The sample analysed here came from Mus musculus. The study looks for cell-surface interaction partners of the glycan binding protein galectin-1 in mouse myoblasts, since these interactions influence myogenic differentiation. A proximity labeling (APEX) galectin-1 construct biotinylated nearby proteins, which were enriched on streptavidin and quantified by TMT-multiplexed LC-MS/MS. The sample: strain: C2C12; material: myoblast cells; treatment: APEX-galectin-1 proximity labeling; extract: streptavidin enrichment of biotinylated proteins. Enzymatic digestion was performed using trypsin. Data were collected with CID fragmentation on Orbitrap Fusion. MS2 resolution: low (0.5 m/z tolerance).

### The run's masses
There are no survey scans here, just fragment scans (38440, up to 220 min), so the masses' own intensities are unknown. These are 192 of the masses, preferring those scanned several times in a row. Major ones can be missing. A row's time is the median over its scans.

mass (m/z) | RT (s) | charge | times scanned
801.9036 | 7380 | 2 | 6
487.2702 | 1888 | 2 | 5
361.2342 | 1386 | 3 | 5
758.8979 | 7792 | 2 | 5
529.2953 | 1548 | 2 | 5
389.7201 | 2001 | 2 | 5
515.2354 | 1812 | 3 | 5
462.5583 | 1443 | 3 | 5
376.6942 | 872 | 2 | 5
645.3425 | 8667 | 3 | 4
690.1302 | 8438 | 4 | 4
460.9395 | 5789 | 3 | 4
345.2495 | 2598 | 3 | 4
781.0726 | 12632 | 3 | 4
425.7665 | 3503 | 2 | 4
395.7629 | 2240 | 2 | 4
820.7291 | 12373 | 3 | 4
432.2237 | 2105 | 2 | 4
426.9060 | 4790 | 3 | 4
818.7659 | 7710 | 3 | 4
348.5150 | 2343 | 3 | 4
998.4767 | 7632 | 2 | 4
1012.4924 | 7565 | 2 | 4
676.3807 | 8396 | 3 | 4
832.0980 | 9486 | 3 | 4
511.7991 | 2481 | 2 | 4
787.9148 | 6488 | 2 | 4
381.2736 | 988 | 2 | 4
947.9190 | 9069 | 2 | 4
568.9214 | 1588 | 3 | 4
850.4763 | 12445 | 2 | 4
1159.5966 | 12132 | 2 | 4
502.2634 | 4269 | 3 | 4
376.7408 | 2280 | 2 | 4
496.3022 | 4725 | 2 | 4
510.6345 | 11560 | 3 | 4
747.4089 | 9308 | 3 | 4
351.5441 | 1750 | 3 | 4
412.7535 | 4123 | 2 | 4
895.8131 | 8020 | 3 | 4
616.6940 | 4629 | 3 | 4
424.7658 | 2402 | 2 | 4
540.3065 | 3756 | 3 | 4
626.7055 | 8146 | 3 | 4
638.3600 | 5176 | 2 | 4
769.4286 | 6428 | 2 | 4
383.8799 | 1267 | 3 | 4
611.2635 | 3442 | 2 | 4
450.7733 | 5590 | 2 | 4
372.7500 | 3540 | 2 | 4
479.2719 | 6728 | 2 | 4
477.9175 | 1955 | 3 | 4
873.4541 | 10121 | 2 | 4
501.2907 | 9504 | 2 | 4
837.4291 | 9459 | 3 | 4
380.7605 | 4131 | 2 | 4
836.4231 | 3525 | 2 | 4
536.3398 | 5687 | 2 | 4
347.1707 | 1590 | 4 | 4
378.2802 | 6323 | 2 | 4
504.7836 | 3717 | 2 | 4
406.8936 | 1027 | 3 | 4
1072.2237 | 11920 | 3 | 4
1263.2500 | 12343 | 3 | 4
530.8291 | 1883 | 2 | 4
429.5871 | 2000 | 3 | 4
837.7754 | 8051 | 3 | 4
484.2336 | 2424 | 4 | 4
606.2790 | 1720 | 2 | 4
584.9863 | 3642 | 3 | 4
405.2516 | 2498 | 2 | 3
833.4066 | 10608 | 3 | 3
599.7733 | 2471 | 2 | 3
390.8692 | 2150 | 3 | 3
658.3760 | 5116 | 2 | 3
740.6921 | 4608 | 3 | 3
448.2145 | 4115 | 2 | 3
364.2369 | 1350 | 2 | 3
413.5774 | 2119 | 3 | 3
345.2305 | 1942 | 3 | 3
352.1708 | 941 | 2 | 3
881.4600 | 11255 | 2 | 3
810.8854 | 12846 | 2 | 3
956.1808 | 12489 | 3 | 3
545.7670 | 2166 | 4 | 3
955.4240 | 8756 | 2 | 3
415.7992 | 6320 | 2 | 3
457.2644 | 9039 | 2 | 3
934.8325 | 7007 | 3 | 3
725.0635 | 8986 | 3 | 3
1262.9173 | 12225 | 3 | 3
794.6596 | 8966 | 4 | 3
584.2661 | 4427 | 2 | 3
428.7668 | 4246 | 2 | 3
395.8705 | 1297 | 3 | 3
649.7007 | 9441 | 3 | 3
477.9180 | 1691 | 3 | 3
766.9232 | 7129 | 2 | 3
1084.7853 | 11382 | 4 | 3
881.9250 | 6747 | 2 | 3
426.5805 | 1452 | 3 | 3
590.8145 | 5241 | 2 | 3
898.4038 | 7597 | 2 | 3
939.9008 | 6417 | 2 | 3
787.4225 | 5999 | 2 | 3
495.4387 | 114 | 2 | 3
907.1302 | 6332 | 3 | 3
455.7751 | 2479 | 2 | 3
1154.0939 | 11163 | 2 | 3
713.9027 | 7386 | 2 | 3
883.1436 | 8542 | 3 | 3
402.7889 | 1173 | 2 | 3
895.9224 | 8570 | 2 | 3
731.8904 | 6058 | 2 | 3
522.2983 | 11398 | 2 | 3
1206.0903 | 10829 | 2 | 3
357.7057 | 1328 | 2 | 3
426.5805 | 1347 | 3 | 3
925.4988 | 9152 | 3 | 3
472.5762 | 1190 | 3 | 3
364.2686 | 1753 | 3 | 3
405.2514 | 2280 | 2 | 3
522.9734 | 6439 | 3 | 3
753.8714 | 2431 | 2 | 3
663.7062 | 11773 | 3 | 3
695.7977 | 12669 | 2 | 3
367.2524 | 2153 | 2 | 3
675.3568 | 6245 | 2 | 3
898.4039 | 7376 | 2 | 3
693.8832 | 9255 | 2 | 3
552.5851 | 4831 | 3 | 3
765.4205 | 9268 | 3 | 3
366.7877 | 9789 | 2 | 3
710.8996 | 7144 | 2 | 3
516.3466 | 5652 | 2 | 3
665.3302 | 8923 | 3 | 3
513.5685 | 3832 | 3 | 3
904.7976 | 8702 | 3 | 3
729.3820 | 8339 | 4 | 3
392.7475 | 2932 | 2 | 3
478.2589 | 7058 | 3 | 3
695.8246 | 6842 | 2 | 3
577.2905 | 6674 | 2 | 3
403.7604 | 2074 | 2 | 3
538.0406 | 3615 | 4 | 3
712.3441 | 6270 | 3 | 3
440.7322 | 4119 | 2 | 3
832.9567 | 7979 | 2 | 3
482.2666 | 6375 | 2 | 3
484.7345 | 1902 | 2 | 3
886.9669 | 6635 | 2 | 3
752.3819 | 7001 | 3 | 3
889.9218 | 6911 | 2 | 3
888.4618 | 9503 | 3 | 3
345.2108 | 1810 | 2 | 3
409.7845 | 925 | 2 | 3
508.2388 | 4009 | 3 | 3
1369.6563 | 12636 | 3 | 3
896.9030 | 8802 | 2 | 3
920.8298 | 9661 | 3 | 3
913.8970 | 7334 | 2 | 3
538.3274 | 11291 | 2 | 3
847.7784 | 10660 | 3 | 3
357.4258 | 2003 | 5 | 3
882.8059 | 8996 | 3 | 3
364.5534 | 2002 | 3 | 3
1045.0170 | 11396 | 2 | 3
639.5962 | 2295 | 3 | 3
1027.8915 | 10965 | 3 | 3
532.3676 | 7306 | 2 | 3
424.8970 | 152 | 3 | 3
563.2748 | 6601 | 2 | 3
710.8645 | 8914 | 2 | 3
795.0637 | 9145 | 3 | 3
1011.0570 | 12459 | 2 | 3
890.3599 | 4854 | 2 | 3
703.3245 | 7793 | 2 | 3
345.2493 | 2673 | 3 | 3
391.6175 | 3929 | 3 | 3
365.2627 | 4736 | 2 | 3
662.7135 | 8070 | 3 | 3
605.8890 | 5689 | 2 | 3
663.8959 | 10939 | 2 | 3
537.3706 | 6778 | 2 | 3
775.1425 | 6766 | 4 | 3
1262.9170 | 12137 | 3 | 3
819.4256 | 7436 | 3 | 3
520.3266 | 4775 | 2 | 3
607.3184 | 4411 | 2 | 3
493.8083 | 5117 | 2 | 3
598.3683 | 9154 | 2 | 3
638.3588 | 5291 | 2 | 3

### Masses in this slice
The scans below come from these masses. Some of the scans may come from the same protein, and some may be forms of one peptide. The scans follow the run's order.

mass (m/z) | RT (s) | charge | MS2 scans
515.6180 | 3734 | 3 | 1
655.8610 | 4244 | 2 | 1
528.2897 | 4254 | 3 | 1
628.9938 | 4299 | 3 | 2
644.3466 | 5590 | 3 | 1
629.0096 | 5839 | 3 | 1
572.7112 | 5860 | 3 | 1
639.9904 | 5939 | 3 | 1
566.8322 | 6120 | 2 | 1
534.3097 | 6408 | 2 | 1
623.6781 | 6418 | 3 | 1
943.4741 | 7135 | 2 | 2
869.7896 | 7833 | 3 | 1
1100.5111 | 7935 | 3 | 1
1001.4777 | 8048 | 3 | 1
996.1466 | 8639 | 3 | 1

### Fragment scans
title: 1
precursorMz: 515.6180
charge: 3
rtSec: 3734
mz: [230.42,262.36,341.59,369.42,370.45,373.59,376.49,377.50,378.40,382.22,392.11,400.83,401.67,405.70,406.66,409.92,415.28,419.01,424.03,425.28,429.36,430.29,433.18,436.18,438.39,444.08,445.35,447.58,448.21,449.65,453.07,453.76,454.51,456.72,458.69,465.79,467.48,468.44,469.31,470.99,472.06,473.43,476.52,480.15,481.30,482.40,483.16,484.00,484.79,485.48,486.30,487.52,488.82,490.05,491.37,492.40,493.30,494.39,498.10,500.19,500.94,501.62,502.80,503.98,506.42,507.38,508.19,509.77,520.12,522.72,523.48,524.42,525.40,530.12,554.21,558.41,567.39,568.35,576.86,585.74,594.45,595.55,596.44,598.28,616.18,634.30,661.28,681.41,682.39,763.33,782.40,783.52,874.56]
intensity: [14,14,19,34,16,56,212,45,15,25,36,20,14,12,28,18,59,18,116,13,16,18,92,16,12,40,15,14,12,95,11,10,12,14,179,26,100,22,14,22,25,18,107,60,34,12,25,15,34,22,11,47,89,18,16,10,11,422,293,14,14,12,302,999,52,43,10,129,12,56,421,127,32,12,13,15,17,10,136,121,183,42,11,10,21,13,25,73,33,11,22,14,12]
Sequences that fit: {"EK[+229.1629]EM[+15.9949]TSAFK[+229.1629]": "98%"}
Source protein: Methylcrotonoyl-CoA carboxylase subunit alpha, mitochondrial (Mccc1, Q99MR8)
Peak annotations:
- y1 +K[+229.1629], 376.49
- y2 +F, 523.48
- y3 +A, 594.45
- y4 +S, 681.41
- y5(2+) +T, 392.11
- b2 +EK[+229.1629], 487.52
- b5(2+) +EM[+15.9949]T, 433.18
- b6(2+) +S, 476.52
- b8(2+) +AF, 585.74
- y2-NH3, 506.42
- b5-H2O(2+), 424.03
- b6-H2O(2+), 467.48
- b7-H2O(2+), 502.80
- parent-H2O(3+), 509.77
- y1 M+1, 377.50
- y2 M+1, 524.42
- y3 M+1, 595.55
- y4 M+1, 682.39

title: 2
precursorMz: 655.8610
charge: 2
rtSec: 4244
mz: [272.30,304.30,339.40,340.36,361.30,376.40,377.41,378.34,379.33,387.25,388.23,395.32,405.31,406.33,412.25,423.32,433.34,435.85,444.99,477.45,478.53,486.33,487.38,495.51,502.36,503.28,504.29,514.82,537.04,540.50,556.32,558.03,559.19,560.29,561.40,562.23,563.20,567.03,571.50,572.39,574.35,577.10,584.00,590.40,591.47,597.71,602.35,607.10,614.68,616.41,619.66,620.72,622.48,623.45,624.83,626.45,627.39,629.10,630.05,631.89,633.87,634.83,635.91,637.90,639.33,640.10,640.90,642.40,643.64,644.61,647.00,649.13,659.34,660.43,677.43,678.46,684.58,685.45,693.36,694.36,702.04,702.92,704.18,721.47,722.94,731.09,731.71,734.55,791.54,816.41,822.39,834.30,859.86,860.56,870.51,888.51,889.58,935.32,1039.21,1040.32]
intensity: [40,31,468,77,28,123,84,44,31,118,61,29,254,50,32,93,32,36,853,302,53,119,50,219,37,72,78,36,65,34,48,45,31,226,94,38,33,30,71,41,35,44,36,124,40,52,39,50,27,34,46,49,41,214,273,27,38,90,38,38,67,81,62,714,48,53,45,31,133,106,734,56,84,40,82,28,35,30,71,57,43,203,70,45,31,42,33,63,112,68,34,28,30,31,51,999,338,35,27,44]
Sequences that fit: {"YGTTPGGSITK[+229.1629]": "99%"}
Source protein: Methylcrotonoyl-CoA carboxylase subunit alpha, mitochondrial (Mccc1, Q99MR8)
Peak annotations:
- y1 +K[+229.1629], 376.40
- y2 +T, 477.45
- y3 +I, 590.40
- y4 +S, 677.43
- y5 +G, 734.55
- y6 +G, 791.54
- y7 +P, 888.51
- y7(2+), 444.99
- y8(2+) +T, 495.51
- b4, 423.32
- b8, 721.47
- b3-H2O, 304.30
- b4-H2O, 405.31
- b5-H2O, 502.36
- b7-H2O, 616.41
- a4, 395.32
- parent-H2O(2+), 647.00
- b4-H2O M+1, 406.33
- y2 M+1, 478.53
- y3 M+1, 591.47
- y4 M+1, 678.46
- y7 M+1, 889.58

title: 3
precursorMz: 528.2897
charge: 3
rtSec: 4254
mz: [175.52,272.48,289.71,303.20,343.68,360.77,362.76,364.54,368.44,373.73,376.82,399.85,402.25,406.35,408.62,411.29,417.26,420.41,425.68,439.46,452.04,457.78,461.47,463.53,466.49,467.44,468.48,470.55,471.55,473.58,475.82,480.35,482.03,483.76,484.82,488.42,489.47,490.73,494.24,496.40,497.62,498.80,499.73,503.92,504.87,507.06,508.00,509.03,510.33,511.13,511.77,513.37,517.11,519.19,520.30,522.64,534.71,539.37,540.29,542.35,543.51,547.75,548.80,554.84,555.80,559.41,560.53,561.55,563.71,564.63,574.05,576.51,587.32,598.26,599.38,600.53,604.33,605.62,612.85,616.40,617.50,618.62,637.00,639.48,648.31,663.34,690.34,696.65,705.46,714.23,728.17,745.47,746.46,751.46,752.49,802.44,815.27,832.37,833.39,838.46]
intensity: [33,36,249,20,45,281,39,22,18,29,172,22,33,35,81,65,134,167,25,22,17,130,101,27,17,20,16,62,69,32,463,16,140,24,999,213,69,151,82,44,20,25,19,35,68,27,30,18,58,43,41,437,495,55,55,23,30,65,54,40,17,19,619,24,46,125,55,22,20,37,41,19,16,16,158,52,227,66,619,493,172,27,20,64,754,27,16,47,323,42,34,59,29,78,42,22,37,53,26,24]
Sequences that fit: {"K[+229.1629]VFFSEGAQANR": "85%", "[+229.1629]-KVFFSEGAQANR": "10%"}
Source protein: Methylcrotonoyl-CoA carboxylase subunit alpha, mitochondrial (Mccc1, Q99MR8)
Peak annotations (best match):
- y4, 488.42
- y5 +A, 559.41
- y6 +G, 616.40
- y7 +E, 745.47
- y9(2+) +FS, 490.73
- b8(2+), 548.80
- b10(2+) +QA, 648.31
- y6-NH3, 599.38
- b3 or y11-H2O(2+), 604.33
- y4 M+1, 489.47
- y5 M+1, 560.53
- y6-NH3 M+1, 600.53
- y6 M+1, 617.50
- y7 M+1, 746.46

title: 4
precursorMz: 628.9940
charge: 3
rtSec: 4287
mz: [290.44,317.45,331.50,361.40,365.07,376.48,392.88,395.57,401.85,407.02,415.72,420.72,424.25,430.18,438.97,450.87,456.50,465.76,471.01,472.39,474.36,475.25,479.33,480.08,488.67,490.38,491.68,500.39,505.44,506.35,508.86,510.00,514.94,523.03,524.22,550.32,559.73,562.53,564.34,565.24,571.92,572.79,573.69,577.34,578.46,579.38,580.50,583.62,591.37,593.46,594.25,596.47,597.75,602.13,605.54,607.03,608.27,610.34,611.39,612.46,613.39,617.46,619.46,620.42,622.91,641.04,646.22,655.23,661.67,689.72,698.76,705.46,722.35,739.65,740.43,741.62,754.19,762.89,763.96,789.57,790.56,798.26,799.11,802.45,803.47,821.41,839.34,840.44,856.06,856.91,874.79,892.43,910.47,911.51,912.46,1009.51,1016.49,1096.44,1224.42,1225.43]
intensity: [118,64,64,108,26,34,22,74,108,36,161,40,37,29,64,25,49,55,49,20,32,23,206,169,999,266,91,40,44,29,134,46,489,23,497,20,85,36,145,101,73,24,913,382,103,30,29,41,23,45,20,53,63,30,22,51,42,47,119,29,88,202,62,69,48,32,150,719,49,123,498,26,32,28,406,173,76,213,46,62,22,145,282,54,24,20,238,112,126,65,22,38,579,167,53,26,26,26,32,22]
Sequences that fit: {"K[+229.1629]M[+15.9949]GVQSVAVYSEADR": "95%"}
Source protein: Methylcrotonoyl-CoA carboxylase subunit alpha, mitochondrial (Mccc1, Q99MR8)
Peak annotations:
- y4, 490.38
- y5 +S, 577.34
- y6 +Y, 740.43
- y7 +V, 839.34
- y8 +A, 910.47
- y9 +V, 1009.51
- b3 +K[+229.1629]M[+15.9949]G, 562.53
- b7(2+), 488.67
- b8(2+) +A, 524.22
- b9(2+) +V, 573.69
- b10(2+) +Y, 655.23
- b11(2+) +S, 698.76
- b12(2+) +E, 762.89
- b14(2+) +AD, 856.06
- y6-H2O, 722.35
- y7-H2O, 821.41
- b7-H2O(2+), 479.33
- b8-H2O(2+), 514.94
- b9-H2O(2+), 564.34
- y5 M+1, 578.46
- y6 M+1, 741.62
- y7 M+1, 840.44
- y8 M+1, 911.51

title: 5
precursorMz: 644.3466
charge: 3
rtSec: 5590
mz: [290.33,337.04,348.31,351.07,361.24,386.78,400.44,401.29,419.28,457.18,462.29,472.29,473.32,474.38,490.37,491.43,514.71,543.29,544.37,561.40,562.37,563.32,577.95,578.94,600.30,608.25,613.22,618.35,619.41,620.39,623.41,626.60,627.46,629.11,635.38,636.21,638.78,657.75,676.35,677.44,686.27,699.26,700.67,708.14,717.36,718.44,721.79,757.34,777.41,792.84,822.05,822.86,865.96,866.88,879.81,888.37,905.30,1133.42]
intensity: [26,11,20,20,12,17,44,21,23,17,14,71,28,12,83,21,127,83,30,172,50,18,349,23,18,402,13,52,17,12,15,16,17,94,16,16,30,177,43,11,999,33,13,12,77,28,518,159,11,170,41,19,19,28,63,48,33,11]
Sequences that fit: {"SIM[+15.9949]AAAGVPVVEGYHGK[+229.1629]": "90%"}
Source protein: Methylcrotonoyl-CoA carboxylase subunit alpha, mitochondrial (Mccc1, Q99MR8)
Peak annotations:
- y9(2+), 608.25
- y10(2+) +V, 657.75
- y11(2+) +G, 686.27
- y12(2+) +A, 721.79
- y13(2+) +A, 757.34
- y14(2+) +A, 792.84
- y15(3+) +M[+15.9949], 577.95
- b4, 419.28
- b5 +A, 490.37
- b6 +A, 561.40
- b7 +G, 618.35
- b8 +V, 717.36
- b5-H2O, 472.29
- b6-H2O, 543.29
- b5-H2O M+1, 473.32
- b5 M+1, 491.43
- b6-H2O M+1, 544.37
- b7 M+1, 619.41
- b8 M+1, 718.44

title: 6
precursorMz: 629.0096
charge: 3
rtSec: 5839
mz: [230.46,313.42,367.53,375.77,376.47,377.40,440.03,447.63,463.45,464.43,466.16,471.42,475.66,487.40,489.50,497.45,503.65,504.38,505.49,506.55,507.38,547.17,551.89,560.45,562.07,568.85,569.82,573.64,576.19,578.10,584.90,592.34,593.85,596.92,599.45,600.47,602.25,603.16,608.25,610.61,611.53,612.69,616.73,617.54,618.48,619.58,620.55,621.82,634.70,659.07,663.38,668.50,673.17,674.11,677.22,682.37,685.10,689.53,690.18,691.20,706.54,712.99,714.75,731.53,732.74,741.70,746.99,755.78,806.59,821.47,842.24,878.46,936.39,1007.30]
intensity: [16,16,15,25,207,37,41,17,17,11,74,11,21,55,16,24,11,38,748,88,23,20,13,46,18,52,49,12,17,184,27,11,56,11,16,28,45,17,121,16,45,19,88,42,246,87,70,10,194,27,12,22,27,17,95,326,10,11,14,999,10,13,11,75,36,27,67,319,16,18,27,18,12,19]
Sequences that fit: {"K[+229.1629]SFNDDAM[+15.9949]LIEK[+229.1629]": "75%", "[+229.1629]-KSFNDDAM[+15.9949]LIEK[+229.1629]": "20%"}
Source protein: Methylcrotonoyl-CoA carboxylase subunit alpha, mitochondrial (Mccc1, Q99MR8)
Peak annotations (best match):
- y1 +K[+229.1629], 376.47
- y2 +E, 505.49
- y3 +I, 618.48
- y4 +L, 731.53
- y5(2+) +M[+15.9949], 440.03
- y6(2+) +A, 475.66
- b7(2+), 504.38
- b8(2+) +M[+15.9949], 578.10
- b9(2+) +L, 634.70
- b10(2+) +I, 691.20
- b11(2+) +E, 755.78
- y2-H2O, 487.40
- y3-H2O, 600.47
- y1 M+1, 377.40
- y2 M+1, 506.55
- y3 M+1, 619.58

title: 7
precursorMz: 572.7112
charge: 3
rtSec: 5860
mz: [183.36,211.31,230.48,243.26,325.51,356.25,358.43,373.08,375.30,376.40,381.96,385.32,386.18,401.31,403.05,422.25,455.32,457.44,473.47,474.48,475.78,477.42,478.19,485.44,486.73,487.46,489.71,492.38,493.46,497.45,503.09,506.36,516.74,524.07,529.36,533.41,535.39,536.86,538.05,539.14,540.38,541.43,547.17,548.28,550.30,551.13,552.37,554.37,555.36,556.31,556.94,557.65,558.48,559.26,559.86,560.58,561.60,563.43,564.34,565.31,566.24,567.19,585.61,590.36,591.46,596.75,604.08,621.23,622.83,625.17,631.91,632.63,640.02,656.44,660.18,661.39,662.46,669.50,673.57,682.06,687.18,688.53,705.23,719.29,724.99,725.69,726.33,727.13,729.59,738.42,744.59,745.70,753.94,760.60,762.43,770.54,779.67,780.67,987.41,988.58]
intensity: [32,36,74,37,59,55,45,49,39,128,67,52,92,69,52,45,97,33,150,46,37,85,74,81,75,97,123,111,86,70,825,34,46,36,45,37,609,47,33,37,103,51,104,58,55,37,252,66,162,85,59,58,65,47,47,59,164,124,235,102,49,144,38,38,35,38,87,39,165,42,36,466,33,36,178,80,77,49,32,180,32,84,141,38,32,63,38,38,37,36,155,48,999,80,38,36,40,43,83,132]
Sequences that fit: {"LPPPK[+229.1629]PLPGTLK[+229.1629]": "99%"}
Source protein: Disintegrin and metalloproteinase domain-containing protein 10 (Adam10, O35598)
Peak annotations:
- y1 +K[+229.1629], 376.40
- y5, 744.59
- y9(2+), 705.23
- y10(2+) +P, 753.94
- y10(3+), 503.09
- b2 +LP, 211.31
- b9(2+), 564.34
- b8(2+) or y11(3+), 535.39
- parent-H2O(3+), 567.19
- y5 M+1, 745.70

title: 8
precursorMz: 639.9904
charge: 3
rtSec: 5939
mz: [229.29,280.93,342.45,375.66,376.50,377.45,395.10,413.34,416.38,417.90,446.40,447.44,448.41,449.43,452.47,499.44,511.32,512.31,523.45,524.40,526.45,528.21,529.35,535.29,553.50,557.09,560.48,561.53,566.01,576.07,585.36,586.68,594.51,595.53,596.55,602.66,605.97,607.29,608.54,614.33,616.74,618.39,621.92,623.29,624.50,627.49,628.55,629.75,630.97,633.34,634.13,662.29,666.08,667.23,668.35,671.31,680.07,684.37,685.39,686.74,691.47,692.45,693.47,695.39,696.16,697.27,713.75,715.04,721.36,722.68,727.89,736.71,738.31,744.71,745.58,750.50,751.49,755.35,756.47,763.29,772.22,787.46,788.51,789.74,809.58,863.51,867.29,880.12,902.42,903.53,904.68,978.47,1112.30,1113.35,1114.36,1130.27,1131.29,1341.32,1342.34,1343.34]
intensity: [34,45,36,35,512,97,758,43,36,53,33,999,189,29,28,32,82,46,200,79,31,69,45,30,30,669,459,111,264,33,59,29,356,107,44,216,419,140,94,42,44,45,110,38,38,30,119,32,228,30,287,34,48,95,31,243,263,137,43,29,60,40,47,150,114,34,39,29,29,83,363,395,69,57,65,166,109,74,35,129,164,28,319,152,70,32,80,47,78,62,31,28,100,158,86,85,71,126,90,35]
Sequences that fit: {"QGDEVSVHYDPMIAK[+229.1629]": "99%"}
Source protein: Methylcrotonoyl-CoA carboxylase subunit alpha, mitochondrial (Mccc1, Q99MR8)
Peak annotations:
- y1 +K[+229.1629], 376.50
- y2 +A, 447.44
- y3 +I, 560.48
- y4 +M, 691.47
- y5 +P, 788.51
- y5(2+), 395.10
- y8(2+) +HYD, 602.66
- y10(2+) +SV, 695.39
- y12(2+) +EV, 809.58
- b10(2+), 566.01
- b11(2+) +P, 614.33
- b12(2+) +M, 680.07
- b13(2+) +I, 736.71
- b14(2+) +A, 772.22
- b5-H2O, 511.32
- b10-H2O(2+), 557.09
- parent-H2O(3+), 634.13
- y1 M+1, 377.45
- y2 M+1, 448.41
- y3 M+1, 561.53

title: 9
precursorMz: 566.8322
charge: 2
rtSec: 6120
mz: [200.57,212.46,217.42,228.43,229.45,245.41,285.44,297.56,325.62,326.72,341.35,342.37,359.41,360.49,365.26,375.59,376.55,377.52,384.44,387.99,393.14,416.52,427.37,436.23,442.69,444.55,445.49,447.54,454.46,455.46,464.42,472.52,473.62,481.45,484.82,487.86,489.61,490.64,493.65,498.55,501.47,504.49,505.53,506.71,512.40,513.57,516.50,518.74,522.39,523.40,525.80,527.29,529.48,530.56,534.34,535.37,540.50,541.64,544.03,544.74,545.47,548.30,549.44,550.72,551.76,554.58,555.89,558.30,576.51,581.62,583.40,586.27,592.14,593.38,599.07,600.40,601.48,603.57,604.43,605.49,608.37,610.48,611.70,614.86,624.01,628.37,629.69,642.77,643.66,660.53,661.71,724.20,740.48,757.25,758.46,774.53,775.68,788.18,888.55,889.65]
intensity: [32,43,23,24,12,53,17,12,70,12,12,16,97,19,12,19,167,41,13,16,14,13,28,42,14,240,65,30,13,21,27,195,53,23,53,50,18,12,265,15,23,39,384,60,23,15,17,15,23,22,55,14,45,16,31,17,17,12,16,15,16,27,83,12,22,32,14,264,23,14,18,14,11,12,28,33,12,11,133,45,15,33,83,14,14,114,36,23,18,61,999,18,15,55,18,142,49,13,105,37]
Sequences that fit: {"FPNIGVEK[+229.1629]": "99%"}
Source protein: Disintegrin and metalloproteinase domain-containing protein 10 (Adam10, O35598)
Peak annotations:
- y1 +K[+229.1629], 376.55
- y2 +E, 505.53
- y3 +V, 604.43
- y4 +G, 661.71
- y5 +I, 774.53
- y6 +N, 888.55
- y7(2+) +P, 493.65
- b2 +FP, 245.41
- b3 +N, 359.41
- b4 +I, 472.52
- b5 +G, 529.48
- b6 +V, 628.37
- b4-NH3, 455.46
- b5-NH3, 512.40
- b6-H2O, 610.48
- b6-NH3, 611.70
- a2, 217.42
- parent-H2O(2+), 558.30
- b3 M+1, 360.49
- y1 M+1, 377.52
- b4 M+1, 473.62
- y2 M+1, 506.71
- b5 M+1, 530.56
- y3 M+1, 605.49
- y5 M+1, 775.68
- y6 M+1, 889.65

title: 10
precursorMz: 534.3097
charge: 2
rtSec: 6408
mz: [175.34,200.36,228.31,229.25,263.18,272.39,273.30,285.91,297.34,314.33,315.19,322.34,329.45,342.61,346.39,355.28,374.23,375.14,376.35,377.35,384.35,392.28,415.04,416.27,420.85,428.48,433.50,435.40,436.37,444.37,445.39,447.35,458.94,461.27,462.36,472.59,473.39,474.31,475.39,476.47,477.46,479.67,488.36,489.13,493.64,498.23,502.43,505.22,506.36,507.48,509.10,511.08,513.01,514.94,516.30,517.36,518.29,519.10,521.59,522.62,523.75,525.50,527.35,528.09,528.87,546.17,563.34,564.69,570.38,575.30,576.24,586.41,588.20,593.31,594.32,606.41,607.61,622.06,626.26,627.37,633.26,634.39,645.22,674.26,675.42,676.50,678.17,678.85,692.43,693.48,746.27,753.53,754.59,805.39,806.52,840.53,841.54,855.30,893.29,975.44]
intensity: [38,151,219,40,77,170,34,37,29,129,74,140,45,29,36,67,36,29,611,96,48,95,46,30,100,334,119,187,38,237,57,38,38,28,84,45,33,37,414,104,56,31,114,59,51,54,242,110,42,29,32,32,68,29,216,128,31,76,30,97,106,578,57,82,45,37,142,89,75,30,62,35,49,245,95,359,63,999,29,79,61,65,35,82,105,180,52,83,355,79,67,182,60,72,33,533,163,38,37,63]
Sequences that fit: {"NISFMVK[+229.1629]": "99%"}
Source protein: Disintegrin and metalloproteinase domain-containing protein 10 (Adam10, O35598)
Peak annotations:
- y1 +K[+229.1629], 376.35
- y2 +V, 475.39
- y3 +M, 606.41
- y4 +F, 753.53
- y5 +S, 840.53
- y5(2+), 420.85
- b2 +NI, 228.31
- b4 +SF, 462.36
- b5 +M, 593.31
- b6 +V, 692.43
- b4-H2O, 444.37
- b5-H2O, 575.30
- b6-NH3, 675.42
- parent-H2O(2+), 525.50
- y1 M+1, 377.35
- b4-H2O M+1, 445.39
- y2 M+1, 476.47
- b5 M+1, 594.32
- b6 M+1, 693.48
- y4 M+1, 754.59
- y5 M+1, 841.54

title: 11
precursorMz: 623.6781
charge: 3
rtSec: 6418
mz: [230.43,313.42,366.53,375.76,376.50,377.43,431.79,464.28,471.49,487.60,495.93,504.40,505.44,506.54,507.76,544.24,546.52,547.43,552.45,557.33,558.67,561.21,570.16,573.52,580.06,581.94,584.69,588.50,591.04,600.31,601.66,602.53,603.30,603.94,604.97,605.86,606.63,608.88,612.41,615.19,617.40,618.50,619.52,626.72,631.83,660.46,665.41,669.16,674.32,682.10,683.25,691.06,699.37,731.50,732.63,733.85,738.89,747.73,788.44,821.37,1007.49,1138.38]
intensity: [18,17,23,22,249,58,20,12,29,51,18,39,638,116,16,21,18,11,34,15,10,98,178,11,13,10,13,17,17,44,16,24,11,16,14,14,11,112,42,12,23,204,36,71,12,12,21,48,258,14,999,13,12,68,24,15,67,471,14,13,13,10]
Sequences that fit: {"K[+229.1629]SFNDDAMLIEK[+229.1629]": "80%", "[+229.1629]-KSFNDDAMLIEK[+229.1629]": "10%"}
Source protein: Methylcrotonoyl-CoA carboxylase subunit alpha, mitochondrial (Mccc1, Q99MR8)
Peak annotations (best match):
- y1 +K[+229.1629], 376.50
- y2 +E, 505.44
- y3 +I, 618.50
- y4 +L, 731.50
- y4(2+), 366.53
- b7(2+), 504.40
- b8(2+) +M, 570.16
- b9(2+) +L, 626.72
- b10(2+) +I, 683.25
- b11(2+) +E, 747.73
- b9-H2O(2+), 617.40
- b8-H2O(2+) or b8-NH3(2+), 561.21
- b10-H2O(2+) or b10-NH3(2+), 674.32
- y1 M+1, 377.43
- y2 M+1, 506.54
- y3 M+1, 619.52
- y4 M+1, 732.63

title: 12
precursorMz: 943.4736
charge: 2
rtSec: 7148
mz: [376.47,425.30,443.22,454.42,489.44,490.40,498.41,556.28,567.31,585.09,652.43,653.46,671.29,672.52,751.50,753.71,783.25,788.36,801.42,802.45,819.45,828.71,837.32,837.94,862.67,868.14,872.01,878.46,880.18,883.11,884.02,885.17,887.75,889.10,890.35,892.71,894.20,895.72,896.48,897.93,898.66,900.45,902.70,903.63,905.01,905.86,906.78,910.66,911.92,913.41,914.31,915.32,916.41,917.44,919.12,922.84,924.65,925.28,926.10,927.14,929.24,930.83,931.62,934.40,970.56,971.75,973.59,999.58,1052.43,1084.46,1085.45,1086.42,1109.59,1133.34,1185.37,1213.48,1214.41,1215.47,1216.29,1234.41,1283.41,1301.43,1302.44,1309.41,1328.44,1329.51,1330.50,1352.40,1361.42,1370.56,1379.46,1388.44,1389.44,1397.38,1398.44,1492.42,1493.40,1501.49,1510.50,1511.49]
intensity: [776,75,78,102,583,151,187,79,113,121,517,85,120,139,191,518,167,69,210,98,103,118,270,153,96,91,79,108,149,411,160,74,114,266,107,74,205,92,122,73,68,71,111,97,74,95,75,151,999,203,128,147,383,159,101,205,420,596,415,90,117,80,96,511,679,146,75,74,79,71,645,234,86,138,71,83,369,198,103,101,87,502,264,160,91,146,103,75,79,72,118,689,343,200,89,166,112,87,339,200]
Sequences that fit: {"VLGDLSSEDGC[+57.0215]TYLK[+229.1629]": "99%"}
Source protein: Methylcrotonoyl-CoA carboxylase subunit alpha, mitochondrial (Mccc1, Q99MR8)
Peak annotations:
- y1 +K[+229.1629], 376.47
- y2 +L, 489.44
- y3 +Y, 652.43
- y4 +T, 753.71
- y5 +C[+57.0215], 913.41
- y6 +G, 970.56
- y7 +D, 1085.45
- y8 +E, 1214.41
- y9 +S, 1301.43
- y10 +S, 1388.44
- y11(2+) +L, 751.50
- y14(2+) +LGD, 894.20
- b5, 498.41
- b7 +SS, 672.52
- b8 +E, 801.42
- b9 +D, 916.41
- b10 +G, 973.59
- b11 +C[+57.0215], 1133.34
- b12 +T, 1234.41
- b14 +YL, 1510.50
- y5-NH3, 896.48
- y10-H2O, 1370.56
- b6-H2O, 567.31
- parent-H2O(2+), 934.40
- y2 M+1, 490.40
- y3 M+1, 653.46
- b8 M+1, 802.45
- y5 M+1, 914.31
- b9 M+1, 917.44
- y6 M+1, 971.75
- y7 M+1, 1086.42
- y8 M+1, 1215.47
- y9 M+1, 1302.44
- y10 M+1, 1389.44
- b14 M+1, 1511.49

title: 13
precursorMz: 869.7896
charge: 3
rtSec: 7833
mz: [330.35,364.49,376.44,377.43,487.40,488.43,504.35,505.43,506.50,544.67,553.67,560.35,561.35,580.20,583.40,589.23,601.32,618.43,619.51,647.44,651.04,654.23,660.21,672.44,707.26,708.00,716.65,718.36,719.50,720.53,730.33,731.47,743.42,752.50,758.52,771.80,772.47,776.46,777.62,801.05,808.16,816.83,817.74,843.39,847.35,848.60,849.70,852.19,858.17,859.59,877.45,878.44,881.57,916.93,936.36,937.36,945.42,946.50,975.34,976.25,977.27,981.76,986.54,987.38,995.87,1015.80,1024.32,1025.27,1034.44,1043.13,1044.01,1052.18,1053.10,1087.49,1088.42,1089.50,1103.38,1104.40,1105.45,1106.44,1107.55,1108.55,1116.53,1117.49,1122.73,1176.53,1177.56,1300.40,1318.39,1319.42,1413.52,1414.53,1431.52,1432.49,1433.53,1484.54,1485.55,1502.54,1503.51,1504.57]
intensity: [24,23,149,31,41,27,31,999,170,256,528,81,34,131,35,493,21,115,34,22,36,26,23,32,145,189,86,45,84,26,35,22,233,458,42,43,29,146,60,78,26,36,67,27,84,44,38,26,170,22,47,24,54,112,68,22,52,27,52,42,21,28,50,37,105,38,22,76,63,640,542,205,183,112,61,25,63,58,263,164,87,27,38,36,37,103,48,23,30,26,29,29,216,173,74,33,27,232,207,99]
Sequences that fit: {"YLSPVSAEGAQGGTIAPMTGTIEK[+229.1629]": "99%"}
Source protein: Methylcrotonoyl-CoA carboxylase subunit alpha, mitochondrial (Mccc1, Q99MR8)
Peak annotations:
- y1 +K[+229.1629], 376.44
- y2 +E, 505.43
- y3 +I, 618.43
- y4 +T, 719.50
- y5 +G, 776.46
- y6 +T, 877.45
- y8 +PM, 1105.45
- y8(2+), 553.67
- y9 +A, 1176.53
- y9(2+), 589.23
- y21(2+), 1122.73
- b5, 560.35
- b6 +S, 647.44
- b7 +A, 718.36
- b8 +E, 847.35
- b10 +GA, 975.34
- b15, 1431.52
- b15(2+), 716.65
- b16 +A, 1502.54
- b19(2+) +PMT, 916.93
- b21(2+) +GT, 995.87
- b22(2+) +I, 1052.18
- y5-H2O, 758.52
- y6-H2O, 859.59
- y8-H2O, 1087.49
- b15-H2O(2+), 707.26
- b22-H2O(2+), 1043.13
- y1 M+1, 377.43
- y2 M+1, 506.50
- b5 M+1, 561.35
- y3 M+1, 619.51
- y4 M+1, 720.53
- y5 M+1, 777.62
- y6 M+1, 878.44
- y8-H2O M+1, 1088.42
- y8 M+1, 1106.44
- y9 M+1, 1177.56
- b15 M+1, 1432.49
- b16 M+1, 1503.51

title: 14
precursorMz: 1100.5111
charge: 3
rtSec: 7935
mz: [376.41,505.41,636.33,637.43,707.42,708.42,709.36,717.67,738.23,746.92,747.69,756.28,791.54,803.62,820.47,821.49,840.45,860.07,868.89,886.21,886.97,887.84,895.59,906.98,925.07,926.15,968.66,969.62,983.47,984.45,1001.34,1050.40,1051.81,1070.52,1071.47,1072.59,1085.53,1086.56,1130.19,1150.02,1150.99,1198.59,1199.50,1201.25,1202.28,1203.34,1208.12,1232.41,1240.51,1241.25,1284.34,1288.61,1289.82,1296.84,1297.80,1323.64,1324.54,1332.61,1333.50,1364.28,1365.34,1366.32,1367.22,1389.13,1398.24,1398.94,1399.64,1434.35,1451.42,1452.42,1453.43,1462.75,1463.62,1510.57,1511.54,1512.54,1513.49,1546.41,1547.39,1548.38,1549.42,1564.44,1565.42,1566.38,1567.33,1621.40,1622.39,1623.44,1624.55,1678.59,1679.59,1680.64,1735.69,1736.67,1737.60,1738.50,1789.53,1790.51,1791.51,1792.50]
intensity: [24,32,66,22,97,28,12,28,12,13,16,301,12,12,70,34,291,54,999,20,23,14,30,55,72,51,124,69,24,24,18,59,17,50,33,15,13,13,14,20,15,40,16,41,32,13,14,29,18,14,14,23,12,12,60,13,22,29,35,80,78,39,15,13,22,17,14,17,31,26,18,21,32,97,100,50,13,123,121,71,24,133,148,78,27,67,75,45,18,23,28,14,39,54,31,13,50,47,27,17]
Sequences that fit: {"NSMHVDMADEAYSIGPAPSQQSYLAMEK[+229.1629]": "98%"}
Source protein: Methylcrotonoyl-CoA carboxylase subunit alpha, mitochondrial (Mccc1, Q99MR8)
Peak annotations:
- y3 +MEK[+229.1629], 636.33
- y5 +LA, 820.47
- y6 +Y, 983.47
- y7 +S, 1070.52
- y11, 1510.57
- y11(2+), 756.28
- y13 +PA, 1678.59
- y14 +G, 1735.69
- y14(2+), 868.89
- y15(2+) +I, 925.07
- y16(2+) +S, 968.66
- b11, 1201.25
- b12 +Y, 1364.28
- b13 +S, 1451.42
- b14 +I, 1564.44
- b15 +G, 1621.40
- b17 +PA, 1789.53
- b25(2+), 1332.61
- b27(2+) +ME, 1462.75
- b14-H2O, 1546.41
- y10(2+) or y4, 707.42
- y3 M+1, 637.43
- y5 M+1, 821.49
- y7 M+1, 1071.47
- b11 M+1, 1202.28
- b12 M+1, 1365.34
- b13 M+1, 1452.42
- y11 M+1, 1511.54
- b14-H2O M+1, 1547.39
- b14 M+1, 1565.42
- b15 M+1, 1622.39
- y13 M+1, 1679.59
- b17 M+1, 1790.51

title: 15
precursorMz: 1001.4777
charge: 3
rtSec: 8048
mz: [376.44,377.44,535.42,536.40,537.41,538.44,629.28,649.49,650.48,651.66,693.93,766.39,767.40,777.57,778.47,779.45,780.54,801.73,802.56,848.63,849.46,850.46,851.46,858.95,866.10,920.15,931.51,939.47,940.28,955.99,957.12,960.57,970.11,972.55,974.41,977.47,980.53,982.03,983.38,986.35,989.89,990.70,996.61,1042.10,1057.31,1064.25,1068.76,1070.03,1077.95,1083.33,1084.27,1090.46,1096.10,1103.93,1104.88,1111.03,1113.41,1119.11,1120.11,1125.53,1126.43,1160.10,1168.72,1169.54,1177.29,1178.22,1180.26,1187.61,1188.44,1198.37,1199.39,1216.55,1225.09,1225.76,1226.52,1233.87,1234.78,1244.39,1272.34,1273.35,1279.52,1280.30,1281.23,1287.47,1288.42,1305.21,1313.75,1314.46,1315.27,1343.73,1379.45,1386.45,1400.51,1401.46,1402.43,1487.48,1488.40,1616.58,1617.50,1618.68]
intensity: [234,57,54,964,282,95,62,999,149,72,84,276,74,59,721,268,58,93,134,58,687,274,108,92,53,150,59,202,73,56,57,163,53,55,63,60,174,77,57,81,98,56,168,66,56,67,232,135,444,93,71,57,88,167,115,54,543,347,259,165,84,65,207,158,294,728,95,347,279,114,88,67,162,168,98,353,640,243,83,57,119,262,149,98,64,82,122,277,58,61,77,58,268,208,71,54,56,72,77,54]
Sequences that fit: {"SSAAQAIHPGYGFLSENM[+15.9949]EFAELC[+57.0215]K[+229.1629]": "99%"}
Source protein: Methylcrotonoyl-CoA carboxylase subunit alpha, mitochondrial (Mccc1, Q99MR8)
Peak annotations:
- y1 +K[+229.1629], 376.44
- y2 +C[+57.0215], 536.40
- y3 +L, 649.49
- y4 +E, 778.47
- y5 +A, 849.46
- y6 +F, 996.61
- y7 +E, 1125.53
- y9(2+) +NM[+15.9949], 693.93
- y14(2+), 960.57
- y15(2+) +Y, 1042.10
- y17(2+) +PG, 1119.11
- y18(2+) +H, 1187.61
- y19(2+) +I, 1244.39
- y20(2+) +A, 1279.52
- y21(2+) +Q, 1343.73
- y22(2+) +A, 1379.45
- b7, 629.28
- b8 +H, 766.39
- b13, 1287.47
- b17(2+), 866.10
- b18(2+) +M[+15.9949], 939.47
- b20(2+) +EF, 1077.95
- b21(2+) +A, 1113.41
- b23(2+) +EL, 1233.87
- b24(2+) +C[+57.0215], 1314.46
- b20-H2O(2+), 1068.76
- b22-H2O(2+), 1168.72
- b23-H2O(2+), 1225.09
- b24-H2O(2+), 1305.21
- y1 M+1, 377.44
- y2 M+1, 537.41
- y3 M+1, 650.48
- b8 M+1, 767.40
- y4 M+1, 779.45
- y5 M+1, 850.46
- y7 M+1, 1126.43
- b13 M+1, 1288.42

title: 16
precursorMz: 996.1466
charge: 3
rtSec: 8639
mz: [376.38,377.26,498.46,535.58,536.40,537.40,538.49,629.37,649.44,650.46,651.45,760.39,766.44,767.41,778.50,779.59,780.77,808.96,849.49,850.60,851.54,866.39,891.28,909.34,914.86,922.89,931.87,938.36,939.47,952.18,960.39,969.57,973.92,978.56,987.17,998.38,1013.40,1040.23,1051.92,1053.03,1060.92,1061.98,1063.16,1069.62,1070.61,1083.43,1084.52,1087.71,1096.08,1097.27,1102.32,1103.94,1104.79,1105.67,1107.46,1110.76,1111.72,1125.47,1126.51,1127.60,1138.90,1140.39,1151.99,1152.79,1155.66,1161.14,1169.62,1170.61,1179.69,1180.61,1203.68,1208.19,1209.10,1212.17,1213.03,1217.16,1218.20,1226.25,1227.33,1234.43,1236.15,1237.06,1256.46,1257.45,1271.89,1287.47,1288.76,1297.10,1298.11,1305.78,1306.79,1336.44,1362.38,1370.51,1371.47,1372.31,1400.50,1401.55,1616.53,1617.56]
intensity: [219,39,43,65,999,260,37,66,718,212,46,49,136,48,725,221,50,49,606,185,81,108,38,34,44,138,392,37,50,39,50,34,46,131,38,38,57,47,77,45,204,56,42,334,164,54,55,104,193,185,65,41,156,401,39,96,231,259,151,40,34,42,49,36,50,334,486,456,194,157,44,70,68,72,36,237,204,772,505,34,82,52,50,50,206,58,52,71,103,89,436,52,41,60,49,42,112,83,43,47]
Compared with scan 15, the neutral mass is about 15.99 Da lighter. Recurring here: scan 15's b7, b8, b17(2+), y1, y2, y3, y4 and y5. Moved by the same mass, divided by the ion's charge: scan 15's b18(2+) to 931.87, b20(2+) to 1069.62, b23(2+) to 1226.25, y18(2+) to 1179.69, y19(2+) to 1236.15.
Sequences that fit: {"SSAAQAIHPGYGFLSENMEFAELC[+57.0215]K[+229.1629]": "98%"}
Source protein: Methylcrotonoyl-CoA carboxylase subunit alpha, mitochondrial (Mccc1, Q99MR8)
Peak annotations:
- y1 +K[+229.1629], 376.38
- y2 +C[+57.0215], 536.40
- y3 +L, 649.44
- y4 +E, 778.50
- y5 +A, 849.49
- y18(2+), 1179.69
- y19(2+) +I, 1236.15
- y20(2+) +A, 1271.89
- b7, 629.37
- b8 +H, 766.44
- b16(2+), 808.96
- b17(2+) +N, 866.39
- b18(2+) +M, 931.87
- b20(2+) +EF, 1069.62
- b22(2+) +AE, 1169.62
- b23(2+) +L, 1226.25
- y6-H2O, 978.56
- b21-H2O(2+), 1096.08
- b23-H2O(2+), 1217.16
- y1 M+1, 377.26
- y2 M+1, 537.40
- y3 M+1, 650.46
- b8 M+1, 767.41
- y4 M+1, 779.59

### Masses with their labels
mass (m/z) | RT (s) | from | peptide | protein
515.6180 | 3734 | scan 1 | EK[+229.1629]EM[+15.9949]TSAFK[+229.1629] | Mccc1
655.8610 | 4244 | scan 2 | YGTTPGGSITK[+229.1629] | Mccc1
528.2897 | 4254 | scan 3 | K[+229.1629]VFFSEGAQANR (site uncertain) | Mccc1
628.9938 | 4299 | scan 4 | K[+229.1629]M[+15.9949]GVQSVAVYSEADR | Mccc1
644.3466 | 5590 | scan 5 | SIM[+15.9949]AAAGVPVVEGYHGK[+229.1629] | Mccc1
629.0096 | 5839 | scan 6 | K[+229.1629]SFNDDAM[+15.9949]LIEK[+229.1629] (site uncertain) | Mccc1
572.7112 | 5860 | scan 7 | LPPPK[+229.1629]PLPGTLK[+229.1629] | Adam10
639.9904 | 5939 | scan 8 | QGDEVSVHYDPMIAK[+229.1629] | Mccc1
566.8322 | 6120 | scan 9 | FPNIGVEK[+229.1629] | Adam10
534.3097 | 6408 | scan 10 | NISFMVK[+229.1629] | Adam10
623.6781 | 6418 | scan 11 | K[+229.1629]SFNDDAMLIEK[+229.1629] (site uncertain) | Mccc1
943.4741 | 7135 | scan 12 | VLGDLSSEDGC[+57.0215]TYLK[+229.1629] | Mccc1
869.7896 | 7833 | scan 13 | YLSPVSAEGAQGGTIAPMTGTIEK[+229.1629] | Mccc1
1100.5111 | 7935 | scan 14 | NSMHVDMADEAYSIGPAPSQQSYLAMEK[+229.1629] | Mccc1
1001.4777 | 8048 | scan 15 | SSAAQAIHPGYGFLSENM[+15.9949]EFAELC[+57.0215]K[+229.1629] | Mccc1
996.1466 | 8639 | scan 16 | SSAAQAIHPGYGFLSENMEFAELC[+57.0215]K[+229.1629] | Mccc1

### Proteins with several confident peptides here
- Scans 1, 2, 3, 4, 5, 6, 8, 11, 12, 13, 14, 15 and 16: 11 peptides of Methylcrotonoyl-CoA carboxylase subunit alpha, mitochondrial (Mccc1, Q99MR8). These scans cover residues 37-47, 66-108, 115-139, 164-180, 233-244, 418-432, 515-523, 581-595, 632-655 and 692-703 of its 717 residues.
- Scans 7, 9 and 10: 3 peptides of Disintegrin and metalloproteinase domain-containing protein 10 (Adam10, O35598). These scans cover residues 268-274, 293-300 and 711-722 of its 749 residues.